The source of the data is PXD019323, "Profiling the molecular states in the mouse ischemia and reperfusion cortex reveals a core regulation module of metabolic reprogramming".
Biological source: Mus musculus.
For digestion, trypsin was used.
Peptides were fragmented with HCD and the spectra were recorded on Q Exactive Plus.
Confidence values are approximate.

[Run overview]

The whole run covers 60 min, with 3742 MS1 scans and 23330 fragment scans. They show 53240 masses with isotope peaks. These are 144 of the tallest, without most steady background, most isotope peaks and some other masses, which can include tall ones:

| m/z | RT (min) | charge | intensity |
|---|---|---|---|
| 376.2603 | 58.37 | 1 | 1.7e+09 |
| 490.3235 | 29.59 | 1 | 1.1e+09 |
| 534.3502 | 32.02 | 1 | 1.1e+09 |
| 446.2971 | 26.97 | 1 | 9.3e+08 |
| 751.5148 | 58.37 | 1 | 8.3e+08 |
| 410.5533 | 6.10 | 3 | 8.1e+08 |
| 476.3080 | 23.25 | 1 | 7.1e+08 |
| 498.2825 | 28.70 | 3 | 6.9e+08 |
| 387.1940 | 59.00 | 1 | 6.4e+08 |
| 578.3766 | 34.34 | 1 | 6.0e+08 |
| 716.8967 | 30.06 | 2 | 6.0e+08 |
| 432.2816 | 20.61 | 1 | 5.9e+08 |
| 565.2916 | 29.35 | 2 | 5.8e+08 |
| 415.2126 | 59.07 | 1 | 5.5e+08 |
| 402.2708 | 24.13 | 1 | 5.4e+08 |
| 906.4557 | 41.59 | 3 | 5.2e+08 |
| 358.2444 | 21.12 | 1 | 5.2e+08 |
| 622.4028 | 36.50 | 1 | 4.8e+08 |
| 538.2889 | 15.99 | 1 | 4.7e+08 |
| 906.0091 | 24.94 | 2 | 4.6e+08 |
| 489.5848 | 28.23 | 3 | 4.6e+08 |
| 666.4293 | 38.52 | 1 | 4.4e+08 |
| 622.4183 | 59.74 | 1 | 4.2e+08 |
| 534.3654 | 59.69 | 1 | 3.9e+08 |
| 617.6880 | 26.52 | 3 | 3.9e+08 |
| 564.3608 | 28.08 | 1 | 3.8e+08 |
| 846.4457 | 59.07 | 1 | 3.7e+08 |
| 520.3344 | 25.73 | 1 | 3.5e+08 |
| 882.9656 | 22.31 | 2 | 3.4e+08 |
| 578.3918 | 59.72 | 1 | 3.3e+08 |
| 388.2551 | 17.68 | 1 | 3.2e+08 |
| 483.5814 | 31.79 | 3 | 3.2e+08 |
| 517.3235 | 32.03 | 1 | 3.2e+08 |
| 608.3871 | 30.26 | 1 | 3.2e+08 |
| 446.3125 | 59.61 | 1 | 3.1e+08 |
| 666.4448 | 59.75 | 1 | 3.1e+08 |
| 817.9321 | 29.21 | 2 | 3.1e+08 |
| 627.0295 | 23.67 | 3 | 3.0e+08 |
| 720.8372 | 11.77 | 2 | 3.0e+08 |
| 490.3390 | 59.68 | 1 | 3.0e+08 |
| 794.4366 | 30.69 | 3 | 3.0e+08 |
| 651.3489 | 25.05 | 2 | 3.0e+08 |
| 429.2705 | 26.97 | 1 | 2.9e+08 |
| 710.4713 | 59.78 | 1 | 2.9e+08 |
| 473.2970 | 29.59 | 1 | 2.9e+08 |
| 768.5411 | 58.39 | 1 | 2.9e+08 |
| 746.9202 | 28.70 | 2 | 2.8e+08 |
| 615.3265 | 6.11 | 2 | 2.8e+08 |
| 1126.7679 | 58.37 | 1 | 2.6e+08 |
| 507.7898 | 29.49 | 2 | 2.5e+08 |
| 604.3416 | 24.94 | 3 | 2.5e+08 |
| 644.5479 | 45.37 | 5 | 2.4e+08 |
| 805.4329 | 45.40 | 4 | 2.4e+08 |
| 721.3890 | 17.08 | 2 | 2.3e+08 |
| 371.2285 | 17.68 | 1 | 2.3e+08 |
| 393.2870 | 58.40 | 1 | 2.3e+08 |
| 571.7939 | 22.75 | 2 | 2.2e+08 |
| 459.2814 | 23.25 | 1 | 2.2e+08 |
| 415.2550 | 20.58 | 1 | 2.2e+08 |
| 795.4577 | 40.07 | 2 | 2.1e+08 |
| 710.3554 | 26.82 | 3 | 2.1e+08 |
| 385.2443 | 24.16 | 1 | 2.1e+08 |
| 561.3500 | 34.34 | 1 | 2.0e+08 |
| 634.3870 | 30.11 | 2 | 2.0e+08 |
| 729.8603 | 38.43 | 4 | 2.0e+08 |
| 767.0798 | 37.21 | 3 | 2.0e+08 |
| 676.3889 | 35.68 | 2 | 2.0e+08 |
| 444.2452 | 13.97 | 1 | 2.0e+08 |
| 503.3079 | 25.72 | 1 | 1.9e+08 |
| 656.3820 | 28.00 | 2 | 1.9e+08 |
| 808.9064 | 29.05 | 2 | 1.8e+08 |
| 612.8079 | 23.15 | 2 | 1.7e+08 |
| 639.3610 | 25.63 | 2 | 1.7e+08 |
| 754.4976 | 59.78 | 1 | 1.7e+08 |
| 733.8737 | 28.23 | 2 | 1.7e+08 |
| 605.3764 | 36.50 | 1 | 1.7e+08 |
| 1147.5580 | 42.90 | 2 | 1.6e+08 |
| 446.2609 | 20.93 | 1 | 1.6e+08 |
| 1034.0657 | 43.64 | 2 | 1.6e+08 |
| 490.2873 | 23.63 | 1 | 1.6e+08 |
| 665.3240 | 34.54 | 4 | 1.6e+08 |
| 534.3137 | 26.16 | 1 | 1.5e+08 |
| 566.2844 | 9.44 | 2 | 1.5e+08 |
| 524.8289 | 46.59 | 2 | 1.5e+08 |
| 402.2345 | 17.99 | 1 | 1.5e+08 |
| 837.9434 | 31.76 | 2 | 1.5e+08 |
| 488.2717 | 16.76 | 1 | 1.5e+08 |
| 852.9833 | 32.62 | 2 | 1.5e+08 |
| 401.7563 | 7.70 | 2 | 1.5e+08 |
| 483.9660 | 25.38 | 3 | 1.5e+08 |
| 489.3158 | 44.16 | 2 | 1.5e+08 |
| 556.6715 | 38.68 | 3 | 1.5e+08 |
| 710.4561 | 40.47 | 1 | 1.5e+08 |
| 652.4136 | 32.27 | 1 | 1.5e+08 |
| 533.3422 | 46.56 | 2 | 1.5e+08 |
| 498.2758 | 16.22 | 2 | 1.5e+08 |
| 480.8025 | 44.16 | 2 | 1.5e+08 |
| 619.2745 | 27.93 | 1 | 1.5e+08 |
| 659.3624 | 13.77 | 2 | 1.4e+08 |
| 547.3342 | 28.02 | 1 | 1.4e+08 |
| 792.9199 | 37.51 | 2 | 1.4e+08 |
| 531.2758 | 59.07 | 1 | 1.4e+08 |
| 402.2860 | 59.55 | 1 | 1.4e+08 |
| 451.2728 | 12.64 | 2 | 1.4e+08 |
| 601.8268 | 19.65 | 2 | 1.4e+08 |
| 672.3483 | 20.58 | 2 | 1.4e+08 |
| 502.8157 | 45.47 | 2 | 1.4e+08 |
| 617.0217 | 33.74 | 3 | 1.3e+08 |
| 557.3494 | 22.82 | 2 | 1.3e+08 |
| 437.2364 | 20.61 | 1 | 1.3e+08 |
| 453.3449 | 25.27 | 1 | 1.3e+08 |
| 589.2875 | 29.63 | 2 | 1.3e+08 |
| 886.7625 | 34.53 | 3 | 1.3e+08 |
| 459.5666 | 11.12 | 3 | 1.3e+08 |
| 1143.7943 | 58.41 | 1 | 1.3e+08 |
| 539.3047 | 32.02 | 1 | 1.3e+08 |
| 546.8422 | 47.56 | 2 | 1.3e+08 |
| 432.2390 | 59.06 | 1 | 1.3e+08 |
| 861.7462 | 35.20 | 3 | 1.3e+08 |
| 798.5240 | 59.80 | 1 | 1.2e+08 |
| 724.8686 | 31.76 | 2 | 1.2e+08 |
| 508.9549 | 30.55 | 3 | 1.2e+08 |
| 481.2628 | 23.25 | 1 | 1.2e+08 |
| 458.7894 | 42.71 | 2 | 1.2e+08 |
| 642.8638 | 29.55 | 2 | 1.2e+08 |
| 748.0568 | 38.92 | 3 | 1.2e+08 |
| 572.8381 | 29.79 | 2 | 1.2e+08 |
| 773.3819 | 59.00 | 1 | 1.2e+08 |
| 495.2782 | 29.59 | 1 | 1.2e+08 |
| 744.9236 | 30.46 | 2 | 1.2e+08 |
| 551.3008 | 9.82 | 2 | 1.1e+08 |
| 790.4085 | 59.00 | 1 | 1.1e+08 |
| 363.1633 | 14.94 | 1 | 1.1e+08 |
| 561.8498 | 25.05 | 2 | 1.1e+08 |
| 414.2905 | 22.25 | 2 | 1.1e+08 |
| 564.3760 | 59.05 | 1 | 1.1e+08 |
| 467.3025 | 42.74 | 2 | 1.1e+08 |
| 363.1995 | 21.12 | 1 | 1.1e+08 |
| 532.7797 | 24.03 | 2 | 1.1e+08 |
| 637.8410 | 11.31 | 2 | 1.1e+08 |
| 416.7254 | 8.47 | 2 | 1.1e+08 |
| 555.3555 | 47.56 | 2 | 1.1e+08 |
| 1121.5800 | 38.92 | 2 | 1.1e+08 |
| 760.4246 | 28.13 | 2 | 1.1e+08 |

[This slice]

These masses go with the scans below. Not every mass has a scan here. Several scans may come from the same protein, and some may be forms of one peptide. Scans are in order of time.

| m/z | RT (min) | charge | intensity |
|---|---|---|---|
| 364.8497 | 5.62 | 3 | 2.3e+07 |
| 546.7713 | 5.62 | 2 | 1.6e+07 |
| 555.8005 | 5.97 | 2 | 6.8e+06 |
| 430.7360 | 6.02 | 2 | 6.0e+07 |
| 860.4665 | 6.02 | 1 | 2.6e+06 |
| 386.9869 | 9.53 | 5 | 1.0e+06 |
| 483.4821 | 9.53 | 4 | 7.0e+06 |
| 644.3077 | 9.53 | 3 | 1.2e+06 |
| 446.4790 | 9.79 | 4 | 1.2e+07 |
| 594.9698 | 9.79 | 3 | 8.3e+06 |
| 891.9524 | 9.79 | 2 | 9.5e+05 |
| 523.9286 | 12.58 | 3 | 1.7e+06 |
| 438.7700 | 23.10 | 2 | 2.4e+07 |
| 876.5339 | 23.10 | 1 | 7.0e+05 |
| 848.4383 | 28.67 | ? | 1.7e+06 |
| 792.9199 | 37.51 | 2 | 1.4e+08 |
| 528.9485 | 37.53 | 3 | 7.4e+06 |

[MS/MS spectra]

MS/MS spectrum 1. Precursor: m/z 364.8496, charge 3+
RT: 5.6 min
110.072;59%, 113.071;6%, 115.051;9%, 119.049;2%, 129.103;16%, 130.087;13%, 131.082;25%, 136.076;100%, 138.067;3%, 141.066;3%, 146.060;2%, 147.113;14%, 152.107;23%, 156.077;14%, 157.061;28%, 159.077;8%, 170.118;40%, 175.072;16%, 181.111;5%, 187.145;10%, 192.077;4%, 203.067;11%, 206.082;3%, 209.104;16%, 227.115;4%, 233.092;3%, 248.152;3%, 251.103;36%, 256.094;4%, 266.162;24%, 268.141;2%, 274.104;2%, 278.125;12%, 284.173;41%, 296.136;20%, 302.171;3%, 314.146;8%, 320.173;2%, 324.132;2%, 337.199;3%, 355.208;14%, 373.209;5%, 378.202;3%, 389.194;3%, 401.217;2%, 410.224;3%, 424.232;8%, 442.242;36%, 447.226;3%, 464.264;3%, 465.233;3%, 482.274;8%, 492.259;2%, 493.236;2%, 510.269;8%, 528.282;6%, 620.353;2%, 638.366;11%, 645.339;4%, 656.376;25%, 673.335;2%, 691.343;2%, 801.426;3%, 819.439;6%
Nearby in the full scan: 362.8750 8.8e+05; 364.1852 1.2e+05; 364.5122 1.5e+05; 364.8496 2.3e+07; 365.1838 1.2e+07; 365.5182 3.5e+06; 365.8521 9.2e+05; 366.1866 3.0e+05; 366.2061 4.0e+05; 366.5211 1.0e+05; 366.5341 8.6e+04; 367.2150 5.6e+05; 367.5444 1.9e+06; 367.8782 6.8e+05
Proposed sequence: ASDYK[+86.0368]SAHK
Posterior probability: 90%
Runners-up: nothing close
Identified fragments: 110.072 Imm-H | 129.103 y1-H2O | 130.087 y1-NH3 | 131.082 a2 | 136.076 Imm-Y | 141.066 b2-H2O | 147.113 y1 | 159.077 b2 | 175.072 int(SD-CO) | 181.111 int(AH-CO) | 203.067 int(SD) | 209.104 int(AH) | 256.094 b3-H2O | 266.162 y2-H2O | 274.104 b3 | 278.125 int(SAH-H2O) | 284.173 y2 | 296.136 int(SAH) | 302.171 int(K[+86.0368]S) | 337.199 y3-H2O | 355.208 y3 | 373.209 int(K[+86.0368]SA) | 378.202 int(YK[+86.0368]) | 401.217 y6-H2O++ | 410.224 y6++ | 424.232 y4-H2O | 442.242 y4 | 447.226 int(YK[+86.0368]S-H2O) | 465.233 int(YK[+86.0368]S) | 510.269 int(K[+86.0368]SAH) | 638.366 y5-H2O | 656.376 y5 | 801.426 y6-H2O | 819.439 y6

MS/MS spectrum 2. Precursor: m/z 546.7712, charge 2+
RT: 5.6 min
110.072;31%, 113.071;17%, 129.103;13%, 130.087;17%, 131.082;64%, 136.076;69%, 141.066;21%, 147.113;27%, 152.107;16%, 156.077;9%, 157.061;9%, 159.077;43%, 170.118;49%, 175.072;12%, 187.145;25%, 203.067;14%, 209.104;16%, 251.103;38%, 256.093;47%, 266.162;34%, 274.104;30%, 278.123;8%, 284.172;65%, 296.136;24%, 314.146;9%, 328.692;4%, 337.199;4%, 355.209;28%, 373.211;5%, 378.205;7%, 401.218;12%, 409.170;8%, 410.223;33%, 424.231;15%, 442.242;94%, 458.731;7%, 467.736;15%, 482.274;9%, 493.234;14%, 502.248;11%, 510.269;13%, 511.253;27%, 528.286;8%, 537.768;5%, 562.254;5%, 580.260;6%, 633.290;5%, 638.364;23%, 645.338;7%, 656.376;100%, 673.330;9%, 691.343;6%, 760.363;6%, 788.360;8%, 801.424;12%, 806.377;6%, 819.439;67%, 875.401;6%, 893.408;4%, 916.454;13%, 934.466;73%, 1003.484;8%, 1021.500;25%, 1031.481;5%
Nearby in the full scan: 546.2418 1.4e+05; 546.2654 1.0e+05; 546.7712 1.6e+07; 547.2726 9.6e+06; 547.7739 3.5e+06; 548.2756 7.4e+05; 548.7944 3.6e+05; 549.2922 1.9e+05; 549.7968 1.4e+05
The same neutral mass as scan 1, in a different charge state and at about the same time. Shared peaks include scan 1's b3, y1, y2, y3, y4, y5, y6 and y6++.
Proposed sequence: ASDYK[+86.0368]SAHK
Posterior probability: 90%
Runners-up: nothing close
Identified fragments: 110.072 Imm-H | 129.103 y1-H2O | 130.087 y1-NH3 | 131.082 a2 | 136.076 Imm-Y | 141.066 b2-H2O | 147.113 y1 | 159.077 b2 | 175.072 int(SD-CO) | 203.067 int(SD) | 209.104 int(AH) | 256.093 b3-H2O | 266.162 y2-H2O | 274.104 b3 | 278.123 int(SAH-H2O) | 284.172 y2 | 296.136 int(SAH) | 328.692 y5++ | 337.199 y3-H2O | 355.209 y3 | 373.211 int(K[+86.0368]SA) | 378.205 int(YK[+86.0368]) | 401.218 y6-H2O++ | 410.223 y6++ | 424.231 y4-H2O | 442.242 y4 | 458.731 y7-H2O++ | 467.736 y7++ | 493.234 int(DYK[+86.0368]) | 502.248 y8-H2O++ | 510.269 int(K[+86.0368]SAH) | 511.253 y8++ | 537.768 precursor-H2O++ | 580.260 int(SDYK[+86.0368]) | 633.290 b5-H2O | 638.364 y5-H2O | 656.376 y5 | 801.424 y6-H2O | 819.439 y6 | 916.454 y7-H2O | 934.466 y7 | 1003.484 y8-H2O | 1021.500 y8

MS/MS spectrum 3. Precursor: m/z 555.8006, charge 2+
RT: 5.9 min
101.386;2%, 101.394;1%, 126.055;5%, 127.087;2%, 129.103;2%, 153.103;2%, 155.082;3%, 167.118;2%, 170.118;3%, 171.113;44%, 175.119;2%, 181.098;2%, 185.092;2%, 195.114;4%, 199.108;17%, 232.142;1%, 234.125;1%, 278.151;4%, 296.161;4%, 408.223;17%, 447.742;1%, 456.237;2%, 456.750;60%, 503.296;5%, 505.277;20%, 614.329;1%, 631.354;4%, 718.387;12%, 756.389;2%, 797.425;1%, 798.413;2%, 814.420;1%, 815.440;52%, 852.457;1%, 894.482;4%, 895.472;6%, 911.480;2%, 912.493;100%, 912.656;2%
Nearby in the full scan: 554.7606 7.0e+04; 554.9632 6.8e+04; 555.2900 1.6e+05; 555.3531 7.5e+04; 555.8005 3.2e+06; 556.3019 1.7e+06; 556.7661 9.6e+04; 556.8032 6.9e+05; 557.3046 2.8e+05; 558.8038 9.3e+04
Proposed sequence: TPPPSQGK[+86.0368]GR
Posterior probability: 90%
Runners-up: nothing close
Identified fragments: 167.118 int(PP-CO) | 171.113 a2 | 175.119 y1 | 181.098 b2-H2O | 185.092 int(PS) | 195.114 int(PP) | 199.108 b2 | 232.142 y2 | 278.151 b3-H2O | 296.161 b3 | 408.223 y7++ | 447.742 y8-H2O++ | 456.750 y8++ | 503.296 y4 | 505.277 y9++ | 614.329 y5-NH3 | 631.354 y5 | 718.387 y6 | 797.425 y7-H2O | 798.413 y7-NH3 | 815.440 y7 | 894.482 y8-H2O | 895.472 y8-NH3 | 912.493 y8

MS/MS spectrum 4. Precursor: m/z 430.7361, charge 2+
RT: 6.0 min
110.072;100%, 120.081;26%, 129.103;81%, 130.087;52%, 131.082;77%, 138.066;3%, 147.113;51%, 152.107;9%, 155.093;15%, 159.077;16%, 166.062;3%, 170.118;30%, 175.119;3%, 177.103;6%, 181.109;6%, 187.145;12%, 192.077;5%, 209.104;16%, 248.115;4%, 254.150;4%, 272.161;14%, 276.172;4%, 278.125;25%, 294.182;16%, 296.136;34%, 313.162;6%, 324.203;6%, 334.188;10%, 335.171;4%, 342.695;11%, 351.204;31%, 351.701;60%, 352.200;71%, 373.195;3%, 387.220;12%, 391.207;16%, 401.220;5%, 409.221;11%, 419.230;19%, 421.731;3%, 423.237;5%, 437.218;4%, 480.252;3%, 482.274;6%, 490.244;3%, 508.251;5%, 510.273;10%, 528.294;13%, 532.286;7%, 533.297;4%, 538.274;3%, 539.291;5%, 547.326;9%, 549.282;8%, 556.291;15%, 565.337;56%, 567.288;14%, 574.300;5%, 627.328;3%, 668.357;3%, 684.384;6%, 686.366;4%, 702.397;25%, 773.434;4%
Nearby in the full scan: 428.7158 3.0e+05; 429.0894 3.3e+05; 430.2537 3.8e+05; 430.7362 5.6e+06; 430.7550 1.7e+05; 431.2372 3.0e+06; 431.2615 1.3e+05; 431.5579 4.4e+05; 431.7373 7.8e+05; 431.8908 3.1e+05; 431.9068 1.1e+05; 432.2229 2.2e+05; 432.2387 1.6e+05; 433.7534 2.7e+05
Proposed sequence: SAHK[+86.0368]GFK
Posterior probability: 90%
Runners-up: nothing close
Identified fragments: 110.072 Imm-H | 120.081 Imm-F | 129.103 y1-H2O | 130.087 y1-NH3 | 131.082 a2 | 147.113 y1 | 159.077 b2 | 181.109 int(AH-CO) | 209.104 int(AH) | 272.161 int(K[+86.0368]G) | 276.172 y2-H2O | 278.125 b3-H2O | 294.182 y2 | 296.136 b3 | 324.203 int(HK[+86.0368]-CO) | 351.204 y3 | 351.701 y5++ | 352.200 int(HK[+86.0368]) | 387.220 y6++ | 409.221 int(HK[+86.0368]G) | 419.230 int(K[+86.0368]GF) | 421.731 precursor-H2O++ | 423.237 int(AHK[+86.0368]) | 482.274 a4 | 510.273 b4 | 539.291 a5 | 547.326 y4-H2O | 549.282 b5-H2O | 556.291 int(HK[+86.0368]GF) | 565.337 y4 | 567.288 b5 | 702.397 y5 | 773.434 y6

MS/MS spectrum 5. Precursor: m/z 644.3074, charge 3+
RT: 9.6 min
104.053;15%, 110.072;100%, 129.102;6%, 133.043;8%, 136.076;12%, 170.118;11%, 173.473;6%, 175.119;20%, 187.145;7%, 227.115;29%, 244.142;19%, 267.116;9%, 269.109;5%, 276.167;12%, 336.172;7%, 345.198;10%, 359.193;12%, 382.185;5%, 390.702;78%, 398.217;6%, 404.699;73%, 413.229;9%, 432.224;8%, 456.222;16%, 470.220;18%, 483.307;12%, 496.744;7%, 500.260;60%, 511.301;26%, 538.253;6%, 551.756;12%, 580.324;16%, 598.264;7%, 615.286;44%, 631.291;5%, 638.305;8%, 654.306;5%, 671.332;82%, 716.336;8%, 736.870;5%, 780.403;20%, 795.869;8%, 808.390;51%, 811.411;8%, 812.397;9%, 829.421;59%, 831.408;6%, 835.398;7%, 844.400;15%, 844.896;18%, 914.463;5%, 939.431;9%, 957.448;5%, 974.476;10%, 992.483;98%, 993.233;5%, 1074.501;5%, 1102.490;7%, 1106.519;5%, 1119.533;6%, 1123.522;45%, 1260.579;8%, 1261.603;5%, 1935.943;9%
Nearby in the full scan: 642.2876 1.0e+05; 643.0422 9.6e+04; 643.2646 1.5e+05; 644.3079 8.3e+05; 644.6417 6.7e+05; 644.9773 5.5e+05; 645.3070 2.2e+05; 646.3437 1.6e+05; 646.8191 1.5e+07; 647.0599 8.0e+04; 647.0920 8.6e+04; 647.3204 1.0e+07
Proposed sequence: SRPGLC[+57.0215]HMYK[+86.0368]DSHTR
Posterior probability: 90%
Runners-up: nothing close
Identified fragments: 104.053 Imm-M | 110.072 Imm-H | 133.043 Imm-C(cam) | 136.076 Imm-Y | 175.119 y1 | 227.115 b2-NH3 | 244.142 b2 | 269.109 int(HM) | 276.167 y2 | 336.172 b6++ | 398.217 b4 | 404.699 b7++ | 413.229 y3 | 470.220 b8++ | 483.307 a5 | 496.744 y7++ | 500.260 y4 | 511.301 b5 | 551.756 b9++ | 598.264 y5-NH3 | 615.286 y5 | 638.305 precursor-H2O+++ | 654.306 b6-NH3 | 671.332 b6 | 716.336 b11++ | 795.869 y12++ | 808.390 b7 | 811.411 y6-H2O | 812.397 y6-NH3 | 829.421 y6 | 835.398 y13-H2O++ | 844.400 y13++ | 844.896 y13++ M+1 | 939.431 b8 | 974.476 y7-H2O | 992.483 y7 | 1074.501 a9 | 1102.490 b9 | 1123.522 y8 | 1260.579 y9

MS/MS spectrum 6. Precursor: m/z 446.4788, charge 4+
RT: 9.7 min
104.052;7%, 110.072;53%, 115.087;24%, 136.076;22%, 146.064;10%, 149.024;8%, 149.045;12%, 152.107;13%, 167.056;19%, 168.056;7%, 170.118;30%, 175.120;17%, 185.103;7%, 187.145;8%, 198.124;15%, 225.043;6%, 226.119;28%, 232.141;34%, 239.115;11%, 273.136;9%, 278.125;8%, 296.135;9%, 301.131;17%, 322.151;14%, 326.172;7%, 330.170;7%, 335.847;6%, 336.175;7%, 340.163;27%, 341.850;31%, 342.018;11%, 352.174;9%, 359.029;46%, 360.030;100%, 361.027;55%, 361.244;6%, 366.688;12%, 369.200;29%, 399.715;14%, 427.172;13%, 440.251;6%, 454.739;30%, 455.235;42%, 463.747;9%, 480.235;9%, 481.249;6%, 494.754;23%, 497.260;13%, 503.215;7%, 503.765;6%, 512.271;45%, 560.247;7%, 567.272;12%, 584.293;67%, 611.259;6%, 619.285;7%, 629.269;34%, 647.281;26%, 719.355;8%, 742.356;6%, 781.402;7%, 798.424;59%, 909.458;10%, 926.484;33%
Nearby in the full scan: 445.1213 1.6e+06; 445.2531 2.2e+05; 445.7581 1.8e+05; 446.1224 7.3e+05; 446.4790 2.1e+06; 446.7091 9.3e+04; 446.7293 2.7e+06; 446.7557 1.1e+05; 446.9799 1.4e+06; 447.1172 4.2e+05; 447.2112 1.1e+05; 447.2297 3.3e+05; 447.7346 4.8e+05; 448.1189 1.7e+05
Proposed sequence: TTHYGSLPQK[+86.0368]SQHGR
Posterior probability: 90%
Runners-up: nothing close
Identified fragments: 110.072 Imm-H | 136.076 Imm-Y | 175.120 y1 | 185.103 y3++ | 198.124 int(PQ-CO) | 226.119 int(PQ) | 232.141 y2 | 239.115 int(TH) | 273.136 int(HY-CO) | 301.131 int(HY) | 322.151 b3-H2O | 340.163 b3 | 341.850 y8+++ | 352.174 y3-NH3 | 369.200 y3 | 399.715 y6++ | 440.251 int(PQK[+86.0368]) | 454.739 y7-H2O++ | 455.235 y7-NH3++ | 463.747 y7++ | 480.235 y4-NH3 | 497.260 y4 | 512.271 y8++ | 560.247 b5 | 584.293 y5 | 619.285 a6 | 629.269 b6-H2O | 647.281 b6 | 742.356 b7-H2O | 781.402 y6-NH3 | 798.424 y6 | 909.458 y7-NH3 | 926.484 y7

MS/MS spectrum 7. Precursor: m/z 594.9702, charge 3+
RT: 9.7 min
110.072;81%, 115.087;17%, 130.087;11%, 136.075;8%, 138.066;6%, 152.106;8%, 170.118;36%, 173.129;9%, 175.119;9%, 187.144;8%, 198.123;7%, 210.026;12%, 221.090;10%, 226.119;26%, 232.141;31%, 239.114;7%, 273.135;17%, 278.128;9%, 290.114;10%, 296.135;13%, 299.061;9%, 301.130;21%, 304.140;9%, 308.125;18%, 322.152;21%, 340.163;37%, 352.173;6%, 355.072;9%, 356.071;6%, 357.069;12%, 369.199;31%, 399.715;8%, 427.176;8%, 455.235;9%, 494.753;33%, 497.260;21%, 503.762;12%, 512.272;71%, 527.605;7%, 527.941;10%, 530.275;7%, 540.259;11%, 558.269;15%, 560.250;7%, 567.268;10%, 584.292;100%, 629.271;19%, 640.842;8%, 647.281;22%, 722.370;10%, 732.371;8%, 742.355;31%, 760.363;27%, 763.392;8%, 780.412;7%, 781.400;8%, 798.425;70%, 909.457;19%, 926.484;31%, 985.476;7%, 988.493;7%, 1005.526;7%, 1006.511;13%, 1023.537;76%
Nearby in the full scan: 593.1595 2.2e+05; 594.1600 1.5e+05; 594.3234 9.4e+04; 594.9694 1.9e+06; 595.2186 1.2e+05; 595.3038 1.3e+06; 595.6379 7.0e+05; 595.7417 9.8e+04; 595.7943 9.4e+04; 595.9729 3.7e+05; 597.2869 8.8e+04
Same neutral mass as scan 6, at another charge and at about the same time. Shared peaks include scan 6's y2, y3, y4, y5, y6, y6++, y7 and y8++.
Proposed sequence: TTHYGSLPQK[+86.0368]SQHGR
Posterior probability: 90%
Runners-up: nothing close
Identified fragments: 110.072 Imm-H | 136.075 Imm-Y | 175.119 y1 | 198.123 int(PQ-CO) | 226.119 int(PQ) | 232.141 y2 | 239.114 int(TH) | 273.135 int(HY-CO) | 290.114 int(YGS-H2O) | 301.130 int(HY) | 308.125 int(YGS) | 322.152 b3-H2O | 340.163 b3 | 352.173 y3-NH3 | 369.199 y3 | 399.715 y6++ | 455.235 y7-NH3++ | 497.260 y4 | 503.762 y8-NH3++ | 512.272 y8++ | 527.605 y13+++ | 527.941 y13+++ M+1 | 560.250 b5 | 567.268 y5-NH3 | 584.292 y5 | 629.271 b6-H2O | 640.842 y11++ | 647.281 b6 | 722.370 y12++ | 732.371 a7 | 742.355 b7-H2O | 760.363 b7 | 780.412 y6-H2O | 781.400 y6-NH3 | 798.425 y6 | 909.457 y7-NH3 | 926.484 y7 | 985.476 b9 | 1005.526 y8-H2O | 1006.511 y8-NH3 | 1023.537 y8

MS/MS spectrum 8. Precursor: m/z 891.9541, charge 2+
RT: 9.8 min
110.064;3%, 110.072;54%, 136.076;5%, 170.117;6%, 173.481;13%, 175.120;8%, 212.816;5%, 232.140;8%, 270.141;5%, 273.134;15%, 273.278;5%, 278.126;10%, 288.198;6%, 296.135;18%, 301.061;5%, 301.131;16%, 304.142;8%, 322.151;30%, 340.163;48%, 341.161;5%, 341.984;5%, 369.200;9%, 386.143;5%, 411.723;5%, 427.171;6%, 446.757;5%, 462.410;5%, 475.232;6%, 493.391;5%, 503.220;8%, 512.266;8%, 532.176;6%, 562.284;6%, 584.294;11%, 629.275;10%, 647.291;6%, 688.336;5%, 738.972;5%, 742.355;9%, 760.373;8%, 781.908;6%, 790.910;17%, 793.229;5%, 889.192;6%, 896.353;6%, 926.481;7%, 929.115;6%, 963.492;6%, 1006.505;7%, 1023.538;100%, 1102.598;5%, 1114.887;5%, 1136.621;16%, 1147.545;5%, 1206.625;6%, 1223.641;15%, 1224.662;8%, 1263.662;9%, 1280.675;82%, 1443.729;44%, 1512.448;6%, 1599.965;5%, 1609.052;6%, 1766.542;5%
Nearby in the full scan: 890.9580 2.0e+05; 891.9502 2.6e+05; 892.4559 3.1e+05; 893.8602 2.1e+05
Same neutral mass as scan 7, in a different charge state and at about the same time. Shared peaks include scan 7's b7, y1, y2, y3, y5, y7, y8 and y8++.
Proposed sequence: TTHYGSLPQK[+86.0368]SQHGR
Posterior probability: 90%
Runners-up: nothing close
Identified fragments: 110.072 Imm-H | 136.076 Imm-Y | 175.120 y1 | 232.140 y2 | 273.134 int(HY-CO) | 301.131 int(HY) | 322.151 b3-H2O | 340.163 b3 | 369.200 y3 | 475.232 a4 | 503.220 b4 | 512.266 y8++ | 584.294 y5 | 629.275 b6-H2O | 647.291 b6 | 742.355 b7-H2O | 760.373 b7 | 781.908 y13-H2O++ | 790.910 y13++ | 926.481 y7 | 1006.505 y8-NH3 | 1023.538 y8 | 1136.621 y9 | 1206.625 y10-NH3 | 1223.641 y10 | 1263.662 y11-NH3 | 1280.675 y11 | 1443.729 y12

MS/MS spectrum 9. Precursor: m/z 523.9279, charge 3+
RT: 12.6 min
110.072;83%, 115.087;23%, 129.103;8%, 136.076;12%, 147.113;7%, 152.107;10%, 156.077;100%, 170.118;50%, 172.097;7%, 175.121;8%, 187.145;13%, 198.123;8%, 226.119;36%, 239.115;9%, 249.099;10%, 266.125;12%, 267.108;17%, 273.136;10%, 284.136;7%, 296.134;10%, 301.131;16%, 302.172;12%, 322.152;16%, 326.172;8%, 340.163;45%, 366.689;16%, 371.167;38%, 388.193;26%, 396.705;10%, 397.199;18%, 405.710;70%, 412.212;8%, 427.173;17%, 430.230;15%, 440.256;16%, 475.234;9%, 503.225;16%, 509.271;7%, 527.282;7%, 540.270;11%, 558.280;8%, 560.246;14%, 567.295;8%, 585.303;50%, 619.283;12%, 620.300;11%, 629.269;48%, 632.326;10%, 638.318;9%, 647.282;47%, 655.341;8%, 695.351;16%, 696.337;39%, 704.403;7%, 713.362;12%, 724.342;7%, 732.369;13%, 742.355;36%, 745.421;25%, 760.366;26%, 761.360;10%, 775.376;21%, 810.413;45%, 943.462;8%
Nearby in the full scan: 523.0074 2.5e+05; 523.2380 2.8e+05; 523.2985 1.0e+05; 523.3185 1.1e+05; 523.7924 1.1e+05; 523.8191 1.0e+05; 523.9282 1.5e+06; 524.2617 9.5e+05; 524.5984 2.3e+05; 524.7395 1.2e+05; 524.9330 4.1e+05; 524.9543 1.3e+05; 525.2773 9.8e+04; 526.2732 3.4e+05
Relative to scan 6, this peptide measures about 213.12 Da lighter. Recurring here: scan 6's b3, b5 and b6. Moved by the same mass: that scan's y3 to 156.077 (y1 here), y4 to 284.136 (y2 here), y5 to 371.167 (y3 here), y6 to 585.303 (y4 here), y7 to 713.362 (y5 here).
Proposed sequence: TTHYGSLPQK[+86.0368]SQH
Posterior probability: 90%
Runners-up: nothing close
Identified fragments: 110.072 Imm-H | 136.076 Imm-Y | 156.077 y1 | 198.123 int(PQ-CO) | 226.119 int(PQ) | 239.115 int(TH) | 266.125 y2-H2O | 267.108 y2-NH3 | 273.136 int(HY-CO) | 284.136 y2 | 301.131 int(HY) | 302.172 int(K[+86.0368]S) | 322.152 b3-H2O | 340.163 b3 | 371.167 y3 | 396.705 y6-H2O++ | 397.199 y6-NH3++ | 405.710 y6++ | 430.230 int(QK[+86.0368]S) | 475.234 a4 | 503.225 b4 | 527.282 int(PQK[+86.0368]S) | 560.246 b5 | 567.295 y4-H2O | 585.303 y4 | 619.283 a6 | 629.269 b6-H2O | 647.282 b6 | 655.341 int(PQK[+86.0368]SQ) | 695.351 y5-H2O | 696.337 y5-NH3 | 713.362 y5 | 732.369 a7 | 742.355 b7-H2O | 760.366 b7 | 810.413 y6

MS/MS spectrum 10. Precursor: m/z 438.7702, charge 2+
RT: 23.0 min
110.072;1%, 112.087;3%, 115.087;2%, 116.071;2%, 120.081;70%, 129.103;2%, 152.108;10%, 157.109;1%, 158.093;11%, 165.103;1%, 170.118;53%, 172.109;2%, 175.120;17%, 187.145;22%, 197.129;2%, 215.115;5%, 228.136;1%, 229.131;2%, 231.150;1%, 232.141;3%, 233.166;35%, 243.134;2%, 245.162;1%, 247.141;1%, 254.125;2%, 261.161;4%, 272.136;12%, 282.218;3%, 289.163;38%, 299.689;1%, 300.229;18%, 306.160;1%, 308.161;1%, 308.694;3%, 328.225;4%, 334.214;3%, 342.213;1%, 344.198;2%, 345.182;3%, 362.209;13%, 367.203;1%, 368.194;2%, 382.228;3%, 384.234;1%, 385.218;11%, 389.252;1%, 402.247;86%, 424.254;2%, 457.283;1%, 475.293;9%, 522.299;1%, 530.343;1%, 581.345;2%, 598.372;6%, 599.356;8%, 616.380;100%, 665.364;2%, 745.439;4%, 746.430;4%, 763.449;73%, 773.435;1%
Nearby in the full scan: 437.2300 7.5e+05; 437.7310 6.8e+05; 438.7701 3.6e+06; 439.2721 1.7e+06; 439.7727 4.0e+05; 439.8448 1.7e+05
Proposed sequence: IFK[+86.0368]LGGR
Posterior probability: 90%
Runners-up: nothing close
Identified fragments: 112.087 Imm-R-NH3 | 120.081 Imm-F | 157.109 y1-H2O | 158.093 y1-NH3 | 175.120 y1 | 215.115 y2-NH3 | 228.136 int(LGG) | 232.141 y2 | 233.166 a2 | 261.161 b2 | 272.136 y3-NH3 | 289.163 y3 | 300.229 int(K[+86.0368]L-CO) | 308.694 y5++ | 328.225 int(K[+86.0368]L) | 334.214 int(FK[+86.0368]-CO) | 362.209 int(FK[+86.0368]) | 382.228 y6++ | 384.234 y4-H2O | 385.218 y4-NH3 | 402.247 y4 | 457.283 b3-H2O | 475.293 b3 | 599.356 y5-NH3 | 616.380 y5 | 746.430 y6-NH3 | 763.449 y6

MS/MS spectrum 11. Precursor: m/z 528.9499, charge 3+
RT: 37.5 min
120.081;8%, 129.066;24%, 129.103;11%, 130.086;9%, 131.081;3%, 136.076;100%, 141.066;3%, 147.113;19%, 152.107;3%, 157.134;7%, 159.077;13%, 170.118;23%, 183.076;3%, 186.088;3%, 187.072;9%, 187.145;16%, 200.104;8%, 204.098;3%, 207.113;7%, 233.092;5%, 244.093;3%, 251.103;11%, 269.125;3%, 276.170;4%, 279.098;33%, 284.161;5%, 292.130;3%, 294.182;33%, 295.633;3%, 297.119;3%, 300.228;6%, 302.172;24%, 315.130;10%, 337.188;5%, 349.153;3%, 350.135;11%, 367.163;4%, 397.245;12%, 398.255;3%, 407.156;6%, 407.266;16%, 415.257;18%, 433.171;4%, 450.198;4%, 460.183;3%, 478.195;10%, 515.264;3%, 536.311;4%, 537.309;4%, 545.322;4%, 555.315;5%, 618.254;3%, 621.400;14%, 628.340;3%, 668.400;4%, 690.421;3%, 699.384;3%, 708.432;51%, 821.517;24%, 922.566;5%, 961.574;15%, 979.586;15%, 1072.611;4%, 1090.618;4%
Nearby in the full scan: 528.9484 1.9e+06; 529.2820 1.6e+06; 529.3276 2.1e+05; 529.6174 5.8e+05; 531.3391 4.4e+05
Proposed sequence: GAYDAQGTLSK[+86.0368]IFK
Posterior probability: 90%
Runners-up: nothing close
Identified fragments: 120.081 Imm-F | 129.066 b2 | 129.103 y1-H2O | 130.086 y1-NH3 | 131.081 int(GT-CO) | 136.076 Imm-Y | 141.066 int(GT-H2O) | 147.113 y1 | 159.077 int(GT) | 186.088 int(QG) | 187.072 int(DA) | 200.104 int(AQ) | 251.103 int(YD-CO) | 276.170 y2-H2O | 279.098 int(YD) | 284.161 int(SK[+86.0368]-H2O) | 292.130 b3 | 294.182 y2 | 302.172 int(SK[+86.0368]) | 315.130 int(DAQ) | 350.135 int(AYD) | 397.245 int(LSK[+86.0368]-H2O) | 407.156 b4 | 407.266 y3 | 415.257 int(LSK[+86.0368]) | 450.198 a5 | 460.183 b5-H2O | 478.195 b5 | 545.322 y9-H2O++ | 621.400 y4 | 690.421 y5-H2O | 708.432 y5 | 821.517 y6 | 922.566 y7 | 961.574 y8-H2O | 979.586 y8 | 1090.618 y9-NH3

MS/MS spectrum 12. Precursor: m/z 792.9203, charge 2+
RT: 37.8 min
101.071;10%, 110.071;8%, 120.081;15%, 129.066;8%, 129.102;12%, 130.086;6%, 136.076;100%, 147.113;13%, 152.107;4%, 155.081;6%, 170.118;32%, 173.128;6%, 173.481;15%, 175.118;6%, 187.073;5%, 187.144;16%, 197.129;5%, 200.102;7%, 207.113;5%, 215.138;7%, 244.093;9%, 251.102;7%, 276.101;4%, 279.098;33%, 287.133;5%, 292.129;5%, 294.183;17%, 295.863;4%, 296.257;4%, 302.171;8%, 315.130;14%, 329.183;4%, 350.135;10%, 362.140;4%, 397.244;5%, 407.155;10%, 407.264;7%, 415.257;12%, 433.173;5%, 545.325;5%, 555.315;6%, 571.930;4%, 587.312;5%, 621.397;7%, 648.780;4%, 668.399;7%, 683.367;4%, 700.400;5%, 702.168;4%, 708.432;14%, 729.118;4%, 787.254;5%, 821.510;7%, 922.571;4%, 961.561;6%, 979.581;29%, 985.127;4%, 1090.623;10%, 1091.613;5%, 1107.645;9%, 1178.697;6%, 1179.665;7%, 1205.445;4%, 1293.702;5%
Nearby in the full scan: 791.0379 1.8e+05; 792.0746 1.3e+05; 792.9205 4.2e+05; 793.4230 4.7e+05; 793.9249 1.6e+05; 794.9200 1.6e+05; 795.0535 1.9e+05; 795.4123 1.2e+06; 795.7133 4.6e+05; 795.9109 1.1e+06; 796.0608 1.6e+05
Same neutral mass as scan 11, at another charge and at about the same time. Recurring here: that scan's y1, y2, y3, y4, y5, y6, y7 and y8.
Proposed sequence: GAYDAQGTLSK[+86.0368]IFK
Posterior probability: 90%
Runners-up: nothing close
Identified fragments: 101.071 a2 | 120.081 Imm-F | 129.066 b2 | 129.102 y1-H2O | 130.086 y1-NH3 | 136.076 Imm-Y | 147.113 y1 | 187.073 int(DA) | 187.144 int(TL-CO) | 197.129 int(TL-H2O) | 200.102 int(AQ) | 215.138 int(TL) | 251.102 int(YD-CO) | 279.098 int(YD) | 287.133 int(QGT) | 292.129 b3 | 294.183 y2 | 302.171 int(SK[+86.0368]) | 315.130 int(DAQ) | 350.135 int(AYD) | 397.244 int(LSK[+86.0368]-H2O) | 407.155 b4 | 407.264 y3 | 415.257 int(LSK[+86.0368]) | 545.325 y9-H2O++ | 621.397 y4 | 708.432 y5 | 821.510 y6 | 922.571 y7 | 961.561 y8-H2O | 979.581 y8 | 1090.623 y9-NH3 | 1107.645 y9 | 1293.702 y11

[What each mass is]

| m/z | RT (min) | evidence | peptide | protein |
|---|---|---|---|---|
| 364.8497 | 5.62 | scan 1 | ASDYK[+86.0368]SAHK | Mbp (or a close relative) |
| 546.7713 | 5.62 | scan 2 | ASDYK[+86.0368]SAHK | Mbp (or a close relative) |
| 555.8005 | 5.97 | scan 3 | TPPPSQGK[+86.0368]GR | Mbp |
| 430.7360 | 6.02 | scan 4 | SAHK[+86.0368]GFK | Mbp (or a close relative) |
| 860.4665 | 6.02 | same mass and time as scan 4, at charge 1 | SAHK[+86.0368]GFK | Mbp (or a close relative) |
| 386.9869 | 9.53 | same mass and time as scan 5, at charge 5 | SRPGLC[+57.0215]HMYK[+86.0368]DSHTR | Mbp |
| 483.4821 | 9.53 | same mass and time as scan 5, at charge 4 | SRPGLC[+57.0215]HMYK[+86.0368]DSHTR | Mbp |
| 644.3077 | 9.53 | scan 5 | SRPGLC[+57.0215]HMYK[+86.0368]DSHTR | Mbp |
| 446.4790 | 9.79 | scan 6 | TTHYGSLPQK[+86.0368]SQHGR | Mbp (or a close relative) |
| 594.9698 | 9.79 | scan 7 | TTHYGSLPQK[+86.0368]SQHGR | Mbp (or a close relative) |
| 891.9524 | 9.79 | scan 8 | TTHYGSLPQK[+86.0368]SQHGR | Mbp (or a close relative) |
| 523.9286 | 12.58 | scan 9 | TTHYGSLPQK[+86.0368]SQH | Mbp (or a close relative) |
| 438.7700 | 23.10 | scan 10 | IFK[+86.0368]LGGR | Mbp (or a close relative) |
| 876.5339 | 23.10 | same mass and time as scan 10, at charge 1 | IFK[+86.0368]LGGR | Mbp (or a close relative) |
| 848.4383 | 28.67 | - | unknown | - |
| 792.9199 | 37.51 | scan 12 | GAYDAQGTLSK[+86.0368]IFK | Mbp (or a close relative) |
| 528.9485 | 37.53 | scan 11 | GAYDAQGTLSK[+86.0368]IFK | Mbp (or a close relative) |

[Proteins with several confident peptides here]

- Scans 1, 2, 3, 4, 5, 6, 7, 8, 9, 10, 11 and 12: 8 peptides of Isoform 4 of Myelin basic protein (Mbp, P04370-4). These scans cover residues 74-103, 122-131 and 155-184 of its 195 residues. 6 of the peptides could also come from a close relative.